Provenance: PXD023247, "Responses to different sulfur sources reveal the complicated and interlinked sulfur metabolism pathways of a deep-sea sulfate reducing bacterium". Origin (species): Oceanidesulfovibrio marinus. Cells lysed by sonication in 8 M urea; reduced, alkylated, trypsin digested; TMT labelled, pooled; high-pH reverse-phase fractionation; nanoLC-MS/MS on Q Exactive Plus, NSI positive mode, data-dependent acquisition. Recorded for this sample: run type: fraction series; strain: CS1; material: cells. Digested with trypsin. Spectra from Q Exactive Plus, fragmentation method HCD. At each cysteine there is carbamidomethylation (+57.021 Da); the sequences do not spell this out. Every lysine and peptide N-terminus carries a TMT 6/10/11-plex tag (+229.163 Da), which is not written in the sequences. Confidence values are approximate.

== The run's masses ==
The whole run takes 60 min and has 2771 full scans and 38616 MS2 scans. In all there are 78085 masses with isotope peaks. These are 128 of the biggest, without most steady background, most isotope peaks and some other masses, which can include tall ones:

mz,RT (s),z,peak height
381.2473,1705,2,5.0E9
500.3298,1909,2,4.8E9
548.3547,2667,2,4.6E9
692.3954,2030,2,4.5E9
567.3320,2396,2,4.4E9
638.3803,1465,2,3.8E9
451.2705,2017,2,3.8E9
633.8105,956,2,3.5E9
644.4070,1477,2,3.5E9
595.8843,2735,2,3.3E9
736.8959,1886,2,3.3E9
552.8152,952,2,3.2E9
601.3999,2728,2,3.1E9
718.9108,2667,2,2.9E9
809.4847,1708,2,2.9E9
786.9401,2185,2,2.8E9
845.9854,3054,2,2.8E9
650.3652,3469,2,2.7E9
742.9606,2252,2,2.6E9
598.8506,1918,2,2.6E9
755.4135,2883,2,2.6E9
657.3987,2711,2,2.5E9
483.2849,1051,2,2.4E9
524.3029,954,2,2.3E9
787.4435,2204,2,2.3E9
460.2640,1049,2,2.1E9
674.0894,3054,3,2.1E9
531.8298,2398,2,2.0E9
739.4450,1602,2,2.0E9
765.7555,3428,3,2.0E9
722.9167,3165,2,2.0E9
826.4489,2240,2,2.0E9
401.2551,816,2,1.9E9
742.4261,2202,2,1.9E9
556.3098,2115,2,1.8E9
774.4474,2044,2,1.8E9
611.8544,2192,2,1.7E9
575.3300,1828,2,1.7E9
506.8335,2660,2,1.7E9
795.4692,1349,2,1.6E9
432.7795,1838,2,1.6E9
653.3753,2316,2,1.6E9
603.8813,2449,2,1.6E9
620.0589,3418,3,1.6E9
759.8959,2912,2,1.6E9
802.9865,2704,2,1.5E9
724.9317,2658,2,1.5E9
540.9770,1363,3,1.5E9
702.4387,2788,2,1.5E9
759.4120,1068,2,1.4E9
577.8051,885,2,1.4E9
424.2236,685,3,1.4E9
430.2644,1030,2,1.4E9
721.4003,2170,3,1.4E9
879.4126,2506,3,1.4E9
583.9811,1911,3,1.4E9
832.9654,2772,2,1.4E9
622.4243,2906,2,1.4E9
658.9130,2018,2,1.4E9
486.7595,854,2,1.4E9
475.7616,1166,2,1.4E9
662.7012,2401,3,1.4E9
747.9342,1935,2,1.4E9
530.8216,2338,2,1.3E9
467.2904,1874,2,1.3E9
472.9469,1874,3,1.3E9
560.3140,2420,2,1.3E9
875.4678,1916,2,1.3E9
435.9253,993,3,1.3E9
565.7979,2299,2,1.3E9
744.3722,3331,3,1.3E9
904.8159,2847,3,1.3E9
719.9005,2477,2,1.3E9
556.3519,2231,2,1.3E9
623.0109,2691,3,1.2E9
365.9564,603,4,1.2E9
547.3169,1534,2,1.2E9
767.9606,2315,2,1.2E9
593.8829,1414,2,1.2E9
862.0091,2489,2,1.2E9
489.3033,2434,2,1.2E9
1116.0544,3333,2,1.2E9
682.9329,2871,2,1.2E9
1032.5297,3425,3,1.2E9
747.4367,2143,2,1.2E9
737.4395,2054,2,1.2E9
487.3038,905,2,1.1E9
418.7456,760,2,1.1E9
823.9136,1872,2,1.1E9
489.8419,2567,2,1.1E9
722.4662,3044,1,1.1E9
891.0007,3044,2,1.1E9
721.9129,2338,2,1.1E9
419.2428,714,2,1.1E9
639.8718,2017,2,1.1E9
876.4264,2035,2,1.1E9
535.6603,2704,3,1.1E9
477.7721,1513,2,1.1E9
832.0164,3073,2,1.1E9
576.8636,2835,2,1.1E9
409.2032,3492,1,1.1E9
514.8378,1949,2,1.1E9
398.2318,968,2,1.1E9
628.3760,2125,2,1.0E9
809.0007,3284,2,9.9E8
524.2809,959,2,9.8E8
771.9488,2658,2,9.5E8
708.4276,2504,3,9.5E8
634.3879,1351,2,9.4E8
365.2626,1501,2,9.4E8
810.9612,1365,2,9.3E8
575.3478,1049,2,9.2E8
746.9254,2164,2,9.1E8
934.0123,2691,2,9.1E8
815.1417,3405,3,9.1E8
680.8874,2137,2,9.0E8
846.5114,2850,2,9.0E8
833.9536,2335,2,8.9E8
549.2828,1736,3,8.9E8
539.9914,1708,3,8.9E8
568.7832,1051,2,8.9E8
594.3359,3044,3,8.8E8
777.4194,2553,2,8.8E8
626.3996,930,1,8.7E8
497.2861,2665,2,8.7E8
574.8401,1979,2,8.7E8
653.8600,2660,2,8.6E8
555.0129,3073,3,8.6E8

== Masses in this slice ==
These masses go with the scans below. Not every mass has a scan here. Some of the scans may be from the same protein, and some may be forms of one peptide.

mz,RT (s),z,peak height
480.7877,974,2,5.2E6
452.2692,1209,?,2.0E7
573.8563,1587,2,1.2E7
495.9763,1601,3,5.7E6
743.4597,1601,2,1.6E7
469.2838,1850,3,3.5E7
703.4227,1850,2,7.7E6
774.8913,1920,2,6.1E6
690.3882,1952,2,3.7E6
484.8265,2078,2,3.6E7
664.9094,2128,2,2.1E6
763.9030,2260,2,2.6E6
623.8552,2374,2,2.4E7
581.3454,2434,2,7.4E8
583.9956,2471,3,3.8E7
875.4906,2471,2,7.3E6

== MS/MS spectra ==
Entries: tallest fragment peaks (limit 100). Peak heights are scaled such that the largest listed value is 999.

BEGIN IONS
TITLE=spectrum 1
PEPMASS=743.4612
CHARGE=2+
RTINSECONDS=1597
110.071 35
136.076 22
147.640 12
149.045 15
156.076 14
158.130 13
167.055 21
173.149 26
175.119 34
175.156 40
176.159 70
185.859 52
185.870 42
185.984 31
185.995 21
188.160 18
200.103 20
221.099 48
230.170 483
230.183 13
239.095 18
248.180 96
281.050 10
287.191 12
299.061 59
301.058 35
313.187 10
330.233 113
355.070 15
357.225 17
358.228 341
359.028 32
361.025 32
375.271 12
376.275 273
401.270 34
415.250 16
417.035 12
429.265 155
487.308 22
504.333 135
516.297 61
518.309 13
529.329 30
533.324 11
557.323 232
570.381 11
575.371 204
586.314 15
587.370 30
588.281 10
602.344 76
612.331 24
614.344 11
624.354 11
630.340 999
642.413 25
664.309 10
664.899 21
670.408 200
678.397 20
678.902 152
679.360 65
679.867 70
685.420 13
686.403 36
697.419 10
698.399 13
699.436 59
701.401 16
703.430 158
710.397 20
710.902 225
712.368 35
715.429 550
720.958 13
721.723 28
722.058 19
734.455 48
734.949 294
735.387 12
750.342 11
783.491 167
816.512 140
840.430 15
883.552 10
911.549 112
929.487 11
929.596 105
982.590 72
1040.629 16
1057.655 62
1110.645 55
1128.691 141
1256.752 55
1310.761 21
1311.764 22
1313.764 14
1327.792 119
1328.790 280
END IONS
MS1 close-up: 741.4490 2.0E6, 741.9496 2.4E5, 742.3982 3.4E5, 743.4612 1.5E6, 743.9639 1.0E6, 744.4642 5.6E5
What each peak is: 376.28 is y1 | 504.33 is y2 | 575.37 is y3 | 703.43 is y4 | 816.51 is y5 | 929.60 is y6 | 1057.66 is y7 | 529.33 is y7^2 | 1128.69 is y8 | 358.23 is b1 | 429.27 is b2 | 557.32 is b3 | 670.41 is b4 | 783.49 is b5 | 911.55 is b6 | 982.59 is b7 | 1110.65 is b8 | 487.31 is y2-NH3 | 685.42 is y4-H2O | 686.40 is y4-NH3 | 1040.63 is y7-NH3 | 330.23 is a1 | 401.27 is a2 | 642.41 is a4 | 883.55 is a6 | 734.46 is p-H2O^2 | 734.95 is p-NH3^2 | 200.10 is internal AQ | 313.19 is internal AQL | 230.17 is tag ion
Sequence: QAQLLQAQK [99%]
Source protein: histidine kinase (E8L03_15910, A0ABX6NL27)

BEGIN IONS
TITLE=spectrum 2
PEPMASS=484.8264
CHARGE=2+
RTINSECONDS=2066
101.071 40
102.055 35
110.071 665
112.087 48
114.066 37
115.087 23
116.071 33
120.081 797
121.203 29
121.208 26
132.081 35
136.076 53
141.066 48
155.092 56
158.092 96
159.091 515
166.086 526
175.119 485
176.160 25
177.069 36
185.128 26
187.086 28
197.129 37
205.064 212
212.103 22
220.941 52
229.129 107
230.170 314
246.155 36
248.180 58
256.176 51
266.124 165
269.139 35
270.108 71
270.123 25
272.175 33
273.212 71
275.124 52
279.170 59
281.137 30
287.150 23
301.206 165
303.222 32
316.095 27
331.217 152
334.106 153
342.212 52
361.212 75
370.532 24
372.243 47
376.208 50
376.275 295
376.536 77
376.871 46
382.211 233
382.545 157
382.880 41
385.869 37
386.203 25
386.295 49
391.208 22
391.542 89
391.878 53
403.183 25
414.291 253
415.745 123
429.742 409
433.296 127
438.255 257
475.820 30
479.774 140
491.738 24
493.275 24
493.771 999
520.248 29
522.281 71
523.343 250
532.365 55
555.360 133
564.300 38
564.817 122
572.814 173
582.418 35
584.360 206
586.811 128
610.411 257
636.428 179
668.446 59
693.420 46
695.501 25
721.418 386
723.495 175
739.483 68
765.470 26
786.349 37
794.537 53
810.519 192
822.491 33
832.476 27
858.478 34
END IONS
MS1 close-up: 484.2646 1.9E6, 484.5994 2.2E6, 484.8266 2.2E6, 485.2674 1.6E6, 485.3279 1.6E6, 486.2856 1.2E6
What each peak is: 175.12 is y1 | 246.16 is y2 | 555.36 is y5 | 668.45 is y6 | 301.21 is b1 | 414.29 is b2 | 610.41 is b4 | 723.50 is b5 | 794.54 is b6 | 158.09 is y1-NH3 | 229.13 is y2-NH3 | 342.21 is y3-NH3 | 273.21 is a1 | 386.30 is a2 | 582.42 is a4 | 695.50 is a5 | 475.82 is p-H2O^2 | 112.09 is imm(R-NH3) | 230.17 is tag ion
Sequence: ALPVLAR [50%]
Source protein: CBS domain-containing protein (DQK91_06255, A0A6P1ZJS4), if the peptide is right

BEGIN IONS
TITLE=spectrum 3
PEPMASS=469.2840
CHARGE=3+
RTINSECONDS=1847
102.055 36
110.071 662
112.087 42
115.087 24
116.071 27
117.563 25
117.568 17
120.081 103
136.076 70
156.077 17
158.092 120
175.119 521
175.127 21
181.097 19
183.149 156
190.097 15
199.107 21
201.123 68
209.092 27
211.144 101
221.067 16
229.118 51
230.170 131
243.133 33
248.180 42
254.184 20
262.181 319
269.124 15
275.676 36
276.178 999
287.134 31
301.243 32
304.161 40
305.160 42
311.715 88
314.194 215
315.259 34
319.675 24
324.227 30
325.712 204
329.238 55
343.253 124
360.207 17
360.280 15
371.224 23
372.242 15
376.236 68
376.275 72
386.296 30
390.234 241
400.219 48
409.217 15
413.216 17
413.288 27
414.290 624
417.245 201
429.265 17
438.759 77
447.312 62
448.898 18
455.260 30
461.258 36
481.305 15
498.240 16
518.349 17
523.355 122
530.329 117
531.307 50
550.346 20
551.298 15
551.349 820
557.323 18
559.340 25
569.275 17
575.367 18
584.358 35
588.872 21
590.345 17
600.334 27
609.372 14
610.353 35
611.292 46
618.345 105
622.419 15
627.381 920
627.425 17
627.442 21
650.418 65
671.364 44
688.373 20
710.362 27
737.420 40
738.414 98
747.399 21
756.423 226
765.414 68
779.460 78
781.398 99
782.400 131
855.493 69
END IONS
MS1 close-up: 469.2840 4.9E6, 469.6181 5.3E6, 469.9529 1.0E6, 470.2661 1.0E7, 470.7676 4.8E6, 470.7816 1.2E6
What each peak is: 175.12 is y1 | 304.16 is y2 | 417.25 is y3 | 530.33 is y4 | 627.38 is y5 | 314.19 is y5^2 | 756.42 is y6 | 855.49 is y7 | 343.25 is b1 | 414.29 is b2 | 551.35 is b3 | 276.18 is b3^2 | 650.42 is b4 | 325.71 is b4^2 | 779.46 is b5 | 390.23 is b5^2 | 438.76 is b6^2 | 158.09 is y1-NH3 | 287.13 is y2-NH3 | 400.22 is y3-NH3 | 609.37 is y5-H2O | 610.35 is y5-NH3 | 738.41 is y6-H2O | 315.26 is a1 | 386.30 is a2 | 523.36 is a3 | 622.42 is a4 | 183.15 is internal PI-CO | 201.12 is internal VE-CO | 211.14 is internal PI | 229.12 is internal VE | 243.13 is internal LE | 324.23 is internal PIL | 102.06 is imm(E) | 110.07 is imm(H) | 112.09 is imm(R-NH3) | 230.17 is tag ion
Sequence: LAHVEPILER [99%]
Source protein: CBS domain-containing protein (DQK91_06255, A0A6P1ZJS4)
Further peaks fit a co-eluting peptide: AAGQNIIPTTTGAAK (4+, m/z 468.78): 372.24 is b2 | 376.28 is y1 | 429.27 is b3 | 447.31 is y2 | 518.35 is y3 | 557.32 is b4 | 575.37 is y4 | 671.36 is b5

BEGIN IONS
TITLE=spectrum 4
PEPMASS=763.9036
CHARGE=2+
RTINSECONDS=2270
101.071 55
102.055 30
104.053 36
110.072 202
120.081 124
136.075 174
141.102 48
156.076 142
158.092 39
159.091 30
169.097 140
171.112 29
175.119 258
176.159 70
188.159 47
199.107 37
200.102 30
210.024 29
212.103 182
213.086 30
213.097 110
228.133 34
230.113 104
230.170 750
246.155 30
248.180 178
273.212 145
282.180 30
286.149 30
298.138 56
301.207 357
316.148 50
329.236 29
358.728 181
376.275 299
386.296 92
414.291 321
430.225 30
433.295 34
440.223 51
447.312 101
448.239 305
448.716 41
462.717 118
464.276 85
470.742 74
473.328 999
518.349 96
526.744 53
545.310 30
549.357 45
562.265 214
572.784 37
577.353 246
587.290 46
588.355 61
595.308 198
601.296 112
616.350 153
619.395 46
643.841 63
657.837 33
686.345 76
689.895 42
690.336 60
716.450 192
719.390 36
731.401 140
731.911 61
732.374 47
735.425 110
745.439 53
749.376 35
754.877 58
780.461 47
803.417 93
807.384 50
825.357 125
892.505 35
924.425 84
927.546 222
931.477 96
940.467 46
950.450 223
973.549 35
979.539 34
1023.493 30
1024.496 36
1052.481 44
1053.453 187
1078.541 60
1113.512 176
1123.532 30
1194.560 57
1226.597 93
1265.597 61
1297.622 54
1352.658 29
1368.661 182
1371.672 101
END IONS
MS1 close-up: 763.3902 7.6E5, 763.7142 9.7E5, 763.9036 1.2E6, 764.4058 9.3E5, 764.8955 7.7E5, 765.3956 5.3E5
What each peak is: 175.12 is y1 | 950.45 is y8 | 1113.51 is y9 | 1226.60 is y10 | 301.21 is b1 | 414.29 is b2 | 577.35 is b3 | 745.44 is b5 | 892.51 is b6 | 979.54 is b7 | 158.09 is y1-NH3 | 286.15 is y2-NH3 | 273.21 is a1 | 386.30 is a2 | 549.36 is a3 | 101.07 is imm(Q) | 104.05 is imm(M) | 120.08 is imm(F) | 136.08 is imm(Y) | 230.17 is tag ion
Sequence: AIYPAFSMNQR [99%]
Source protein: CBS domain-containing protein (DQK91_06255, A0A6P1ZJS4)

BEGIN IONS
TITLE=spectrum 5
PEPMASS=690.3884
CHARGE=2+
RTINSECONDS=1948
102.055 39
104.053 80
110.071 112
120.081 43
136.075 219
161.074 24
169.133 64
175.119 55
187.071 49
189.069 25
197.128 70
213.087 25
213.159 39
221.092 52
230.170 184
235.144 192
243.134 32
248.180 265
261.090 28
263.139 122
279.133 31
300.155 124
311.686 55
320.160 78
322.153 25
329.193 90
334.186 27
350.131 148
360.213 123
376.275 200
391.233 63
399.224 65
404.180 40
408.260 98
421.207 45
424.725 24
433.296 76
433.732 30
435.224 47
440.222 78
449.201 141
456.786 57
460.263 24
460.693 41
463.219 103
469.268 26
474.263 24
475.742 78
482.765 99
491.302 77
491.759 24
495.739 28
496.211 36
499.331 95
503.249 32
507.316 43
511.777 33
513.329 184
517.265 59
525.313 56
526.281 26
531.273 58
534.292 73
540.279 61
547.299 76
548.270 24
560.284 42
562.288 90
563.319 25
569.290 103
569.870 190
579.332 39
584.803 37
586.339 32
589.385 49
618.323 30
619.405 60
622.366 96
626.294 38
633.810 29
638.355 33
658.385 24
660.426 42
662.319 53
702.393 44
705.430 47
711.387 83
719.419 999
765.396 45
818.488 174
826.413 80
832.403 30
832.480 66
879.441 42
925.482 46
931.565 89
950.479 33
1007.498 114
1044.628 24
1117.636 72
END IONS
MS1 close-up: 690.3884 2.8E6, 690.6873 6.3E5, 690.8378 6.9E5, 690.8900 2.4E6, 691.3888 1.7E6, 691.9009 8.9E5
What each peak is: none
Sequence: unassigned

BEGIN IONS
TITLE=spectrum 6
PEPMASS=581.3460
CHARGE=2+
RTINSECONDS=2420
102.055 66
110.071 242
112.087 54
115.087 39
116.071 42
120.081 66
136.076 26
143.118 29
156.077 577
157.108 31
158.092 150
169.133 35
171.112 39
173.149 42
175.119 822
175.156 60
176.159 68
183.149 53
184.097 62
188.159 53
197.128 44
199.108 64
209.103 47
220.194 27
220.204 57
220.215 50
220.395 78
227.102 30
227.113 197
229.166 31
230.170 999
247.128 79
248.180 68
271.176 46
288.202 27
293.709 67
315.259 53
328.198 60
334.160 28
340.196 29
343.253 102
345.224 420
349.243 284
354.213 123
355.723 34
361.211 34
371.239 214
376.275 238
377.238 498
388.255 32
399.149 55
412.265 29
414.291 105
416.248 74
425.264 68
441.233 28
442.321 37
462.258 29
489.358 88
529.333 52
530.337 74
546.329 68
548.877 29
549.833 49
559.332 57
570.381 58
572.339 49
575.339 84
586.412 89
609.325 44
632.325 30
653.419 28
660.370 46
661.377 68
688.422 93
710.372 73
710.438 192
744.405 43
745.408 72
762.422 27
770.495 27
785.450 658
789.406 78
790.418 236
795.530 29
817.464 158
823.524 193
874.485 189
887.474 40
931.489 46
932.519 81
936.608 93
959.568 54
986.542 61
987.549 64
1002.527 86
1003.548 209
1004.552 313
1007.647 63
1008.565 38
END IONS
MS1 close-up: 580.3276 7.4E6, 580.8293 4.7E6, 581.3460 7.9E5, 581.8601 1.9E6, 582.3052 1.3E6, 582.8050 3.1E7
What each peak is: 175.12 is y1 | 288.20 is y2 | 345.22 is y3 | 785.45 is y7 | 377.24 is b1 | 575.34 is b3 | 688.42 is b4 | 817.46 is b5 | 874.49 is b6 | 157.11 is y1-H2O | 158.09 is y1-NH3 | 271.18 is y2-NH3 | 328.20 is y3-NH3 | 349.24 is a1 | 572.34 is p-H2O^2 | 441.23 is internal PTIE | 102.06 is imm(E) | 112.09 is imm(R-NH3) | 120.08 is imm(F) | 230.17 is tag ion
Sequence: FPTIEGIR [99%]
Source protein: Lrp/AsnC family transcriptional regulator (DQK91_05615, A0A6P1ZI76)

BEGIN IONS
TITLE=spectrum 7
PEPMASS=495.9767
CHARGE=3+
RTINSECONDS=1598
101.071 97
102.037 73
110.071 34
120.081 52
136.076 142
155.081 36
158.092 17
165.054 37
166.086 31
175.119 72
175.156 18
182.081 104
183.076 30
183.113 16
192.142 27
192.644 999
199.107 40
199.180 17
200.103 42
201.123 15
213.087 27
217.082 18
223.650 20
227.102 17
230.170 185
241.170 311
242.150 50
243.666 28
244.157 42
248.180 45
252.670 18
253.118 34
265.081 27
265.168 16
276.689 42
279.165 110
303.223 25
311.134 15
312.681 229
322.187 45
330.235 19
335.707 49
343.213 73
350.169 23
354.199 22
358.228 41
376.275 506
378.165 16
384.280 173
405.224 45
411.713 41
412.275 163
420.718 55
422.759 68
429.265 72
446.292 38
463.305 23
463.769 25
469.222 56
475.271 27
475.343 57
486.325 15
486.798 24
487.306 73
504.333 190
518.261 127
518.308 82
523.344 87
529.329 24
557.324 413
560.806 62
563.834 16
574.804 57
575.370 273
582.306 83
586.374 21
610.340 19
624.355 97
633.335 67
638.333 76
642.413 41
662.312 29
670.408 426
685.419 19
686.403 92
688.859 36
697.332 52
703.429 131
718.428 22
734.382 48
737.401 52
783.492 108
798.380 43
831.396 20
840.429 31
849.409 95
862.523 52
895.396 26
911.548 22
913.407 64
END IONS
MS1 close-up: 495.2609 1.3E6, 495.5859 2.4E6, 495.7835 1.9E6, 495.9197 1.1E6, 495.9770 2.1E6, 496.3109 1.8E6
The same neutral mass as scan 1, in a different charge state and at about the same time. Shared peaks include scan 1's b4, b5, b6, y1, y2, y3, y4 and y7^2.
What each peak is: 376.28 is y1 | 504.33 is y2 | 252.67 is y2^2 | 575.37 is y3 | 703.43 is y4 | 529.33 is y7^2 | 358.23 is b1 | 429.27 is b2 | 557.32 is b3 | 670.41 is b4 | 783.49 is b5 | 911.55 is b6 | 486.33 is y2-H2O | 487.31 is y2-NH3 | 244.16 is y2-NH3^2 | 685.42 is y4-H2O | 686.40 is y4-NH3 | 330.24 is a1 | 642.41 is a4 | 101.07 is imm(Q) | 230.17 is tag ion
Sequence: QAQLLQAQK [99%]
Source protein: histidine kinase (E8L03_15910, A0ABX6NL27)

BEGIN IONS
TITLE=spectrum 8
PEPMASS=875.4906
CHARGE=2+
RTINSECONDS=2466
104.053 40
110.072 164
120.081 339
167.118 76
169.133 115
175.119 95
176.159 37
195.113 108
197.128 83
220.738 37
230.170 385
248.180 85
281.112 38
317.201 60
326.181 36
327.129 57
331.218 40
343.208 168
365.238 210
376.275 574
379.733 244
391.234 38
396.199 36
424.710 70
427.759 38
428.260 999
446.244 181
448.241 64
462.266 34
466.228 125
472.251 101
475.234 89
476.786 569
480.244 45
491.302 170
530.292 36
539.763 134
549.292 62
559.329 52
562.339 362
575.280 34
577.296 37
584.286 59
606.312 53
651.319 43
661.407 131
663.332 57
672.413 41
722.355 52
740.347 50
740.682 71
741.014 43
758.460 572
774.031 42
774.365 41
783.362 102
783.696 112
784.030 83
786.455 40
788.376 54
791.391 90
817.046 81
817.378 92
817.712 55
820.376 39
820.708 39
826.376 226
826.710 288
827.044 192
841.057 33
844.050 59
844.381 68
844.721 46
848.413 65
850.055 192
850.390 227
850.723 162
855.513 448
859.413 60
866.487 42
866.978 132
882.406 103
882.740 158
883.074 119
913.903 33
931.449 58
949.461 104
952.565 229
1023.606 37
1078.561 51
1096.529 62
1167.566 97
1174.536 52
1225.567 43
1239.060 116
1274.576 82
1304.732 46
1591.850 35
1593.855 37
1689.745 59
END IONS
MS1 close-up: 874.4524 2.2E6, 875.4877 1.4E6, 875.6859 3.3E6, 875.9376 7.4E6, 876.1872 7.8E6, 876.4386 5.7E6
What each peak is: 175.12 is y1 | 343.21 is y3 | 472.25 is y4 | 1078.56 is y9 | 1304.73 is y11 | 331.22 is b1 | 446.24 is b2 | 559.33 is b3 | 672.41 is b4 | 786.46 is b5 | 462.27 is b6^2 | 326.18 is y3-NH3 | 758.46 is a5 | 866.49 is p-H2O^2 | 866.98 is p-NH3^2 | 110.07 is imm(H) | 230.17 is tag ion
Sequence: TDLINHLIEEPAR [90%]
Source protein: CBS domain-containing protein (DQK91_06255, A0A6P1ZJS4)

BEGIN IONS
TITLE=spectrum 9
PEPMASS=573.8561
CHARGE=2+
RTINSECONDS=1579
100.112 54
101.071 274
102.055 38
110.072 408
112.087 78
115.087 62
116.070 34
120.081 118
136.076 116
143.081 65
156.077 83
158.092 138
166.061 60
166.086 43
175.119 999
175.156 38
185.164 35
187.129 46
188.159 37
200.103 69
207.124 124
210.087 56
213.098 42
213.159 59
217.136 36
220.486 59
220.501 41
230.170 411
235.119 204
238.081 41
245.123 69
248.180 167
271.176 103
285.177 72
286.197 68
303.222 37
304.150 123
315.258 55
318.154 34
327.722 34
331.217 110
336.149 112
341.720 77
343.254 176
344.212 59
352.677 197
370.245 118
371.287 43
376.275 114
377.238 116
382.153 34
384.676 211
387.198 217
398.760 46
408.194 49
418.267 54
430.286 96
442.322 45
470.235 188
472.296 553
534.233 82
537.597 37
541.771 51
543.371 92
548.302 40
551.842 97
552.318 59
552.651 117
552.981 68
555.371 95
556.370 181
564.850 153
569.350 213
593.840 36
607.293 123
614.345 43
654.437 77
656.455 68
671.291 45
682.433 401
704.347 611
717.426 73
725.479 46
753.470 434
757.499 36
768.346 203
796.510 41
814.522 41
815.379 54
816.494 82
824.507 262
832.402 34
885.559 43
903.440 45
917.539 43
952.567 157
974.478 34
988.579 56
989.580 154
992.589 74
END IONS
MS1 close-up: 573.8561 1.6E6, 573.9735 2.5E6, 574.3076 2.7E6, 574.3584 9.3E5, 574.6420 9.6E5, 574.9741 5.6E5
What each peak is: 175.12 is y1 | 717.43 is y7 | 816.49 is y8 | 331.22 is b1 | 430.29 is b2 | 543.37 is b3 | 656.46 is b4 | 757.50 is b5 | 814.52 is b6 | 885.56 is b7 | 158.09 is y1-NH3 | 245.12 is y2-NH3 | 796.51 is b6-H2O | 303.22 is a1 | 564.85 is p-H2O^2 | 112.09 is imm(R-NH3) | 230.17 is tag ion
Sequence: TVILTGASR [99%]
Source protein: SDR family NAD(P)-dependent oxidoreductase (E8L03_09485, A0ABX6NEX9)
Further peaks fit a co-eluting peptide: LEPLAAQPHM[+15.9949]PDR (3+, m/z 573.97): 387.20 is y3 | 472.30 is b2 | 534.23 is y4 | 569.35 is b3 | 671.29 is y5 | 682.43 is b4 | 753.47 is b5 | 768.35 is y6 | 824.51 is b6 | 952.57 is b7

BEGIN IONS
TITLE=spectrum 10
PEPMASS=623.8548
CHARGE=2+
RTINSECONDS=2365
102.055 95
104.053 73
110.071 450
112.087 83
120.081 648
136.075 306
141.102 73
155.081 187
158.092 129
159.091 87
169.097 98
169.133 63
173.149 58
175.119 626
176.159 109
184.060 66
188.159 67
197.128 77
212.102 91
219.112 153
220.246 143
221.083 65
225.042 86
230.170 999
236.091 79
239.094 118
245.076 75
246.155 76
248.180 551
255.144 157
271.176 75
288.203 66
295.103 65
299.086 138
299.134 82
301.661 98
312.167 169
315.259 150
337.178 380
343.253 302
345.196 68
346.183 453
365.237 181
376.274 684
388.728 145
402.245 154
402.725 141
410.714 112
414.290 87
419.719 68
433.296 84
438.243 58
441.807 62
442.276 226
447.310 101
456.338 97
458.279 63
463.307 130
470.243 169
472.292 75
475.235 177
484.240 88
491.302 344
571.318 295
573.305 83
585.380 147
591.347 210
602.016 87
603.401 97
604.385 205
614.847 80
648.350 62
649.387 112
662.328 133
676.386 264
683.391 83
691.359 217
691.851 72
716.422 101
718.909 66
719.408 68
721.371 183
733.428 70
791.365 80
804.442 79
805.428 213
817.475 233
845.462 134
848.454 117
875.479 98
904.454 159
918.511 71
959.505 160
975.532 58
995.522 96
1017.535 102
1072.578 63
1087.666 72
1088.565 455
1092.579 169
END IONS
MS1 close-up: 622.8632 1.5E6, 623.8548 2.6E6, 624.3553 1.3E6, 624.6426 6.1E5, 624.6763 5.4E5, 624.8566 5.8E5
What each peak is: 175.12 is y1 | 288.20 is y2 | 402.25 is y3 | 662.33 is y5 | 791.37 is y6 | 904.45 is y7 | 343.25 is b1 | 456.34 is b2 | 585.38 is b3 | 716.42 is b4 | 845.46 is b5 | 959.51 is b6 | 158.09 is y1-NH3 | 271.18 is y2-NH3 | 315.26 is a1 | 614.85 is p-H2O^2 | 102.06 is imm(E) | 104.05 is imm(M) | 112.09 is imm(R-NH3) | 230.17 is tag ion
Sequence: LLEMENIR [99%]
Source protein: CBS domain-containing protein (DQK91_06255, A0A6P1ZJS4)

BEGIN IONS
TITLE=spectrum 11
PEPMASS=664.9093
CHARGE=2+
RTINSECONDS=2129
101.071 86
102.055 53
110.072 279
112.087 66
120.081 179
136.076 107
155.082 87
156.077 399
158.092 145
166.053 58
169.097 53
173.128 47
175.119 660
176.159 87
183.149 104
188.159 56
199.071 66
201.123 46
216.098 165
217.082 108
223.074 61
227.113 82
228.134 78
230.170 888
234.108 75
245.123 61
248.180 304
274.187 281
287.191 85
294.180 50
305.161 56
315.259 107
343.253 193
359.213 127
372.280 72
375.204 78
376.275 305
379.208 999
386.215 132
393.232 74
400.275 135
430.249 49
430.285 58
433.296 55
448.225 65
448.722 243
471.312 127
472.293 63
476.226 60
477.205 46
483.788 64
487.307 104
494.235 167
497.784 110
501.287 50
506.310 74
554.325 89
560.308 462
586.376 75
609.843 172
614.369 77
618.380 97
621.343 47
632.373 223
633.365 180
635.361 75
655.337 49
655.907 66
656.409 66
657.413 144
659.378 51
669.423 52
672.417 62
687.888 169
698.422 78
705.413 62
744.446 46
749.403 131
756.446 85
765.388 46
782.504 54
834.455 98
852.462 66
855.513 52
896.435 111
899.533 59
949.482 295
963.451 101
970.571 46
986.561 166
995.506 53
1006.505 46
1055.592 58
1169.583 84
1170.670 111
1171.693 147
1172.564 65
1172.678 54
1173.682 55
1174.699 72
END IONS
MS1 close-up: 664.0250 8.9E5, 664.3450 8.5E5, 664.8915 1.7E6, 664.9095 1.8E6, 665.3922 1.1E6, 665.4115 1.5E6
What each peak is: 175.12 is y1 | 899.53 is y9 | 986.56 is y10 | 343.25 is b1 | 430.29 is b2 | 487.31 is b3 | 586.38 is b4 | 657.41 is b5 | 158.09 is y1-NH3 | 245.12 is y2-NH3 | 315.26 is a1 | 655.91 is p-H2O^2 | 112.09 is imm(R-NH3) | 230.17 is tag ion | 656.41 is p-H2O^2 13C
Sequence: LSGVAPITVSR [80%]
Source protein: LacI family DNA-binding transcriptional regulator (E8L03_07535, A0ABX6NDW7), if the peptide is right

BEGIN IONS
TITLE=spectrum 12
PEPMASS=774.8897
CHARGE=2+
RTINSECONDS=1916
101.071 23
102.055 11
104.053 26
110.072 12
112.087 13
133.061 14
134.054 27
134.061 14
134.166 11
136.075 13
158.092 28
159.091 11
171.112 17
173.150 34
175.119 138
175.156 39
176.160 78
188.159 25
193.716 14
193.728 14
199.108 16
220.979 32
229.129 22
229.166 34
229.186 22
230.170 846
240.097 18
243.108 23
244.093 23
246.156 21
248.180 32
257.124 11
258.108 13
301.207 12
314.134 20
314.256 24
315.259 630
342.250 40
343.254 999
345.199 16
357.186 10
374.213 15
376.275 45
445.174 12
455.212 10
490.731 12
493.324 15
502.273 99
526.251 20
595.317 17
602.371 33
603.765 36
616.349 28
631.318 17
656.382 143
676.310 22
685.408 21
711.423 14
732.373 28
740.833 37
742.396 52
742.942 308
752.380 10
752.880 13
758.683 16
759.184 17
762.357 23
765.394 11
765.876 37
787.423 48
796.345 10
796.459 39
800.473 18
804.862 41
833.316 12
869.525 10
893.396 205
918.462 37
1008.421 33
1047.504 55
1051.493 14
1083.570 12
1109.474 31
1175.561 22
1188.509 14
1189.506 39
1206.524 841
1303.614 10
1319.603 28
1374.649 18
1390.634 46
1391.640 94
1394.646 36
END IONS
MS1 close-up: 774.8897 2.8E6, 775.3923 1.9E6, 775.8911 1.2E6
What each peak is: 175.12 is y1 | 246.16 is y2 | 374.21 is y3 | 502.27 is y4 | 631.32 is y5 | 762.36 is y6 | 893.40 is y7 | 1008.42 is y8 | 1109.47 is y9 | 1206.52 is y10 | 603.77 is y10^2 | 343.25 is b1 | 656.38 is b4 | 787.42 is b5 | 918.46 is b6 | 1047.50 is b7 | 1175.56 is b8 | 1303.61 is b9 | 1374.65 is b10 | 158.09 is y1-NH3 | 229.13 is y2-NH3 | 357.19 is y3-NH3 | 1188.51 is y10-H2O | 1189.51 is y10-NH3 | 315.26 is a1 | 765.88 is p-H2O^2 | 171.11 is internal PT-CO | 199.11 is internal PT | 240.10 is internal EQ-H2O | 257.12 is internal QQ | 258.11 is internal EQ | 314.13 is internal PTD | 445.17 is internal PTDM | 101.07 is imm(Q) | 102.06 is imm(E) | 104.05 is imm(M) | 112.09 is imm(R-NH3) | 230.17 is tag ion
Sequence: IPTDMMEQQAR [99%]
Source protein: histidine kinase (E8L03_15910, A0ABX6NL27)

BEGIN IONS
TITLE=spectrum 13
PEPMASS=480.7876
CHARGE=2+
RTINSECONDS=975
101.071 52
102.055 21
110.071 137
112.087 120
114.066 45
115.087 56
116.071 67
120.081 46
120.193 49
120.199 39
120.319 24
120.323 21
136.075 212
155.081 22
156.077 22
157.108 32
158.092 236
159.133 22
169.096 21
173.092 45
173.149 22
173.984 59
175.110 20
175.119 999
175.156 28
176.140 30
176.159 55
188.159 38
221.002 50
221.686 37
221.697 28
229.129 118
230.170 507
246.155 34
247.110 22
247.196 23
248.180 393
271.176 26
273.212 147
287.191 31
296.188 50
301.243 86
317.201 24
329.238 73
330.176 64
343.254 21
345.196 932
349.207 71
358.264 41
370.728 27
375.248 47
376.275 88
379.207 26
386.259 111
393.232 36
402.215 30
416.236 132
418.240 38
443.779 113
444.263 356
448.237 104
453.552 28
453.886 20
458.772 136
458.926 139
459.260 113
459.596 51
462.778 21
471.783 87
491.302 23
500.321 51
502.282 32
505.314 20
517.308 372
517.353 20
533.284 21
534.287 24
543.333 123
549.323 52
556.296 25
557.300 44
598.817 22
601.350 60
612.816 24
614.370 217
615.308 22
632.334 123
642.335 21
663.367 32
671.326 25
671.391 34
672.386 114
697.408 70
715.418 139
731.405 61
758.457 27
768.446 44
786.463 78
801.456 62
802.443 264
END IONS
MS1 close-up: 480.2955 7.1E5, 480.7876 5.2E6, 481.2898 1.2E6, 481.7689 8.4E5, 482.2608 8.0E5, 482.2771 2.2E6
What each peak is: 175.12 is y1 | 246.16 is y2 | 418.24 is y4 | 517.31 is y5 | 632.33 is y6 | 329.24 is b1 | 444.26 is b2 | 543.33 is b3 | 614.37 is b4 | 715.42 is b5 | 157.11 is y1-H2O | 158.09 is y1-NH3 | 229.13 is y2-NH3 | 330.18 is y3-NH3 | 615.31 is y6-NH3 | 697.41 is b5-H2O | 768.45 is b6-H2O | 301.24 is a1 | 471.78 is p-H2O^2 | 112.09 is imm(R-NH3) | 230.17 is tag ion
Sequence: VDVATAR [99%]
Source protein: CBS domain-containing protein (DQK91_06255, A0A6P1ZJS4)

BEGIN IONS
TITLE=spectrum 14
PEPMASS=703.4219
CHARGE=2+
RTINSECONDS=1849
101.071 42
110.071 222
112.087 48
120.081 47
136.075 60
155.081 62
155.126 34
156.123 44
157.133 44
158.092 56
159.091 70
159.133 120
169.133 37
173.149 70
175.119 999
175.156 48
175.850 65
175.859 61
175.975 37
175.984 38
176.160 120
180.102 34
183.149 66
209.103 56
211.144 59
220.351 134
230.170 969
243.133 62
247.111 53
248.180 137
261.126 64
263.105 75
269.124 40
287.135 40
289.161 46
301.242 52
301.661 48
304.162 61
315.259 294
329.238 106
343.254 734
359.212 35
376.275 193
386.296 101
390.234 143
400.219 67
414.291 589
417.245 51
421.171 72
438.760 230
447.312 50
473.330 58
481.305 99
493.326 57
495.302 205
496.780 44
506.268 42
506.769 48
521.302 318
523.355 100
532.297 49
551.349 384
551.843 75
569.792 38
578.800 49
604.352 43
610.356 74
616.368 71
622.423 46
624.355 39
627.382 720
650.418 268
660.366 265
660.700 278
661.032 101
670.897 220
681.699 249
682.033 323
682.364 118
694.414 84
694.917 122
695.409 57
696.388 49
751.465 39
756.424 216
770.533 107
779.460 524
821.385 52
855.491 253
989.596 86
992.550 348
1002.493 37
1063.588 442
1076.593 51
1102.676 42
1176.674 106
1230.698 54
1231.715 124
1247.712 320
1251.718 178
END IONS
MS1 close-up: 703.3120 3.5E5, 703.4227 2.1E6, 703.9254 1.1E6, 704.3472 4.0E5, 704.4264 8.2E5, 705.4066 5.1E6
Same neutral mass as scan 3, in a different charge state and at about the same time. Shared peaks include that scan's b5^2, b6^2, y1, y2, y3, y5, y6 and y7.
What each peak is: 175.12 is y1 | 304.16 is y2 | 417.25 is y3 | 627.38 is y5 | 756.42 is y6 | 855.49 is y7 | 992.55 is y8 | 496.78 is y8^2 | 1063.59 is y9 | 532.30 is y9^2 | 343.25 is b1 | 414.29 is b2 | 551.35 is b3 | 650.42 is b4 | 779.46 is b5 | 390.23 is b5^2 | 438.76 is b6^2 | 989.60 is b7 | 495.30 is b7^2 | 1102.68 is b8 | 551.84 is b8^2 | 1231.72 is b9 | 616.37 is b9^2 | 158.09 is y1-NH3 | 287.14 is y2-NH3 | 400.22 is y3-NH3 | 610.36 is y5-NH3 | 315.26 is a1 | 386.30 is a2 | 523.36 is a3 | 622.42 is a4 | 751.47 is a5 | 694.41 is p-H2O^2 | 183.15 is internal PI-CO | 209.10 is internal AH | 211.14 is internal PI | 243.13 is internal LE | 110.07 is imm(H) | 112.09 is imm(R-NH3) | 230.17 is tag ion | 694.92 is p-H2O^2 13C
Sequence: LAHVEPILER [99%]
Source protein: CBS domain-containing protein (DQK91_06255, A0A6P1ZJS4)

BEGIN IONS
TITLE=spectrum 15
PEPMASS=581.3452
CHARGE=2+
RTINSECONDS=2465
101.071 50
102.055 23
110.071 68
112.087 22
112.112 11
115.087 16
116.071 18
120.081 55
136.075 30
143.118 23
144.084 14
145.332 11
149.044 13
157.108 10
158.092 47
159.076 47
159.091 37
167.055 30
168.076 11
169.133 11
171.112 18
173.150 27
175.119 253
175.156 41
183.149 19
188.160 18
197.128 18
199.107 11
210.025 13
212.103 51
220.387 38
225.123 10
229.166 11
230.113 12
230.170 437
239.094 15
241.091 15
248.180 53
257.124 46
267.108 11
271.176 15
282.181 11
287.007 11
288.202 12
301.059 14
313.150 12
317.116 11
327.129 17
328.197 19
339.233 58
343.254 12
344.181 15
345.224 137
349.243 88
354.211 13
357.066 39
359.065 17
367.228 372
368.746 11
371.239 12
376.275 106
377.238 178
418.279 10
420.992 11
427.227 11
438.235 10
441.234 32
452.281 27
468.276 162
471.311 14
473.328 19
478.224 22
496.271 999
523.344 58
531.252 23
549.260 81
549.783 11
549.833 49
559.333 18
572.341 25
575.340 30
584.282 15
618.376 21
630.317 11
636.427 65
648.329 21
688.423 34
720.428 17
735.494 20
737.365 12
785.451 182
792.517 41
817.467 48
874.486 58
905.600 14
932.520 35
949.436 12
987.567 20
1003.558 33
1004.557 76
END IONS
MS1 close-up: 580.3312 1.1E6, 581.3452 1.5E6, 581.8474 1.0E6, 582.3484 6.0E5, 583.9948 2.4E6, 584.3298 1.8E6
Same precursor as scan 6. The peaks in common include that scan's b3, b4, b5, b6, y1, y2, y3 and y7.
What each peak is: 175.12 is y1 | 288.20 is y2 | 345.22 is y3 | 785.45 is y7 | 377.24 is b1 | 575.34 is b3 | 688.42 is b4 | 817.47 is b5 | 874.49 is b6 | 987.57 is b7 | 157.11 is y1-H2O | 158.09 is y1-NH3 | 271.18 is y2-NH3 | 328.20 is y3-NH3 | 349.24 is a1 | 572.34 is p-H2O^2 | 344.18 is internal TIE | 441.23 is internal PTIE | 102.06 is imm(E) | 112.09 is imm(R-NH3) | 120.08 is imm(F) | 230.17 is tag ion
Sequence: FPTIEGIR [99%]
Source protein: Lrp/AsnC family transcriptional regulator (DQK91_05615, A0A6P1ZI76)

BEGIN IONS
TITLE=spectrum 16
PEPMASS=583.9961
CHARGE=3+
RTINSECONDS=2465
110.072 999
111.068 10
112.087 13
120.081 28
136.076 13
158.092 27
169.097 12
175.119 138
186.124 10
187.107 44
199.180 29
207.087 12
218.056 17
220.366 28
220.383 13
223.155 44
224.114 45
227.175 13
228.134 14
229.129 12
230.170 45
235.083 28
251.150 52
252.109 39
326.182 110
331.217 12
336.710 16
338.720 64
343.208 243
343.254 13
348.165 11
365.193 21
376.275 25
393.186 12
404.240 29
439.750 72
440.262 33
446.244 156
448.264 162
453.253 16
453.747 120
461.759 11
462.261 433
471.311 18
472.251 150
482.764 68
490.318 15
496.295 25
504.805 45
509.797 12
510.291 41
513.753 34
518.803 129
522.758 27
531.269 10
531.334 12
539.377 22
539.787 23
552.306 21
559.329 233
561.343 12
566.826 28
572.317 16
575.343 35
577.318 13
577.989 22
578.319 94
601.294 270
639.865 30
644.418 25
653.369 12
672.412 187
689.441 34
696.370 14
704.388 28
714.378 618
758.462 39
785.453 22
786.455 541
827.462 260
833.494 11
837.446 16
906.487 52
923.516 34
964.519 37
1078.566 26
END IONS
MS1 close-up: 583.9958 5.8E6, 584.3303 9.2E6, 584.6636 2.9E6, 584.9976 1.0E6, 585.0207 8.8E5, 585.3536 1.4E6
The same neutral mass as scan 8, in a different charge state and at about the same time. The peaks in common include scan 8's b3, b4, b5, b6^2, y1, y3, y4 and y9.
What each peak is: 175.12 is y1 | 343.21 is y3 | 472.25 is y4 | 601.29 is y5 | 714.38 is y6 | 827.46 is y7 | 964.52 is y8 | 482.76 is y8^2 | 1078.57 is y9 | 539.79 is y9^2 | 331.22 is b1 | 446.24 is b2 | 559.33 is b3 | 672.41 is b4 | 786.46 is b5 | 923.52 is b6 | 462.26 is b6^2 | 518.80 is b7^2 | 575.34 is b8^2 | 639.87 is b9^2 | 704.39 is b10^2 | 158.09 is y1-NH3 | 229.13 is y2-NH3 | 326.18 is y3-NH3 | 696.37 is y6-H2O | 531.27 is y9-NH3^2 | 906.49 is b6-NH3 | 453.25 is b6-H2O^2 | 453.75 is b6-NH3^2 | 509.80 is b7-H2O^2 | 510.29 is b7-NH3^2 | 566.83 is b8-NH3^2 | 531.33 is a3 | 644.42 is a4 | 758.46 is a5 | 577.99 is p-H2O^3 | 578.32 is p-NH3^3 | 169.10 is internal PA | 199.18 is internal LI-CO | 223.16 is internal HL-CO | 224.11 is internal NH-CO | 227.18 is internal LI | 228.13 is internal IN | 251.15 is internal HL | 252.11 is internal NH | 365.19 is internal INH | 110.07 is imm(H) | 112.09 is imm(R-NH3) | 230.17 is tag ion
Sequence: TDLINHLIEEPAR [99%]
Source protein: CBS domain-containing protein (DQK91_06255, A0A6P1ZJS4)

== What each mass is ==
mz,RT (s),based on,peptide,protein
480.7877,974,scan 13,VDVATAR,CBS domain-containing protein (A0A6P1ZJS4)
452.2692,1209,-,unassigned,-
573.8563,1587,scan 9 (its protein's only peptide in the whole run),TVILTGASR,SDR family NAD(P)-dependent oxidoreductase (A0ABX6NEX9) (rests on one peptide)
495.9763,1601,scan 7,QAQLLQAQK,histidine kinase (A0ABX6NL27)
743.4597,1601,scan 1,QAQLLQAQK,histidine kinase (A0ABX6NL27)
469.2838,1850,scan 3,LAHVEPILER,CBS domain-containing protein (A0A6P1ZJS4)
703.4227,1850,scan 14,LAHVEPILER,CBS domain-containing protein (A0A6P1ZJS4)
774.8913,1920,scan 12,IPTDMMEQQAR,histidine kinase (A0ABX6NL27)
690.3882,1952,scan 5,unassigned,-
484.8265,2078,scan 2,ALPVLAR (uncertain),"CBS domain-containing protein (A0A6P1ZJS4), if the peptide is right"
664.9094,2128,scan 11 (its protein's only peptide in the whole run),LSGVAPITVSR (uncertain),"LacI family DNA-binding transcriptional regulator (A0ABX6NDW7), if the peptide is right (rests on one peptide)"
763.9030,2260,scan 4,AIYPAFSMNQR,CBS domain-containing protein (A0A6P1ZJS4)
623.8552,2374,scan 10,LLEMENIR,CBS domain-containing protein (A0A6P1ZJS4)
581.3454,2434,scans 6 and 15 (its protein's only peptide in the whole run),FPTIEGIR,Lrp/AsnC family transcriptional regulator (A0A6P1ZI76) (rests on one peptide)
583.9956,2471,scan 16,TDLINHLIEEPAR,CBS domain-containing protein (A0A6P1ZJS4)
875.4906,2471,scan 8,TDLINHLIEEPAR,CBS domain-containing protein (A0A6P1ZJS4)

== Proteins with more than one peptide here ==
- Scans 1, 7 and 12: 2 peptides of histidine kinase (E8L03_15910, A0ABX6NL27). These scans cover residues 245-253 and 469-479 of its 481 residues.
- Scans 3, 4, 8, 10, 13, 14 and 16: 5 peptides of CBS domain-containing protein (DQK91_06255, A0A6P1ZJS4). These scans cover residues 91-100, 251-258, 440-452, 570-576 and 717-727 of its 917 residues. Scan 2 may belong here too.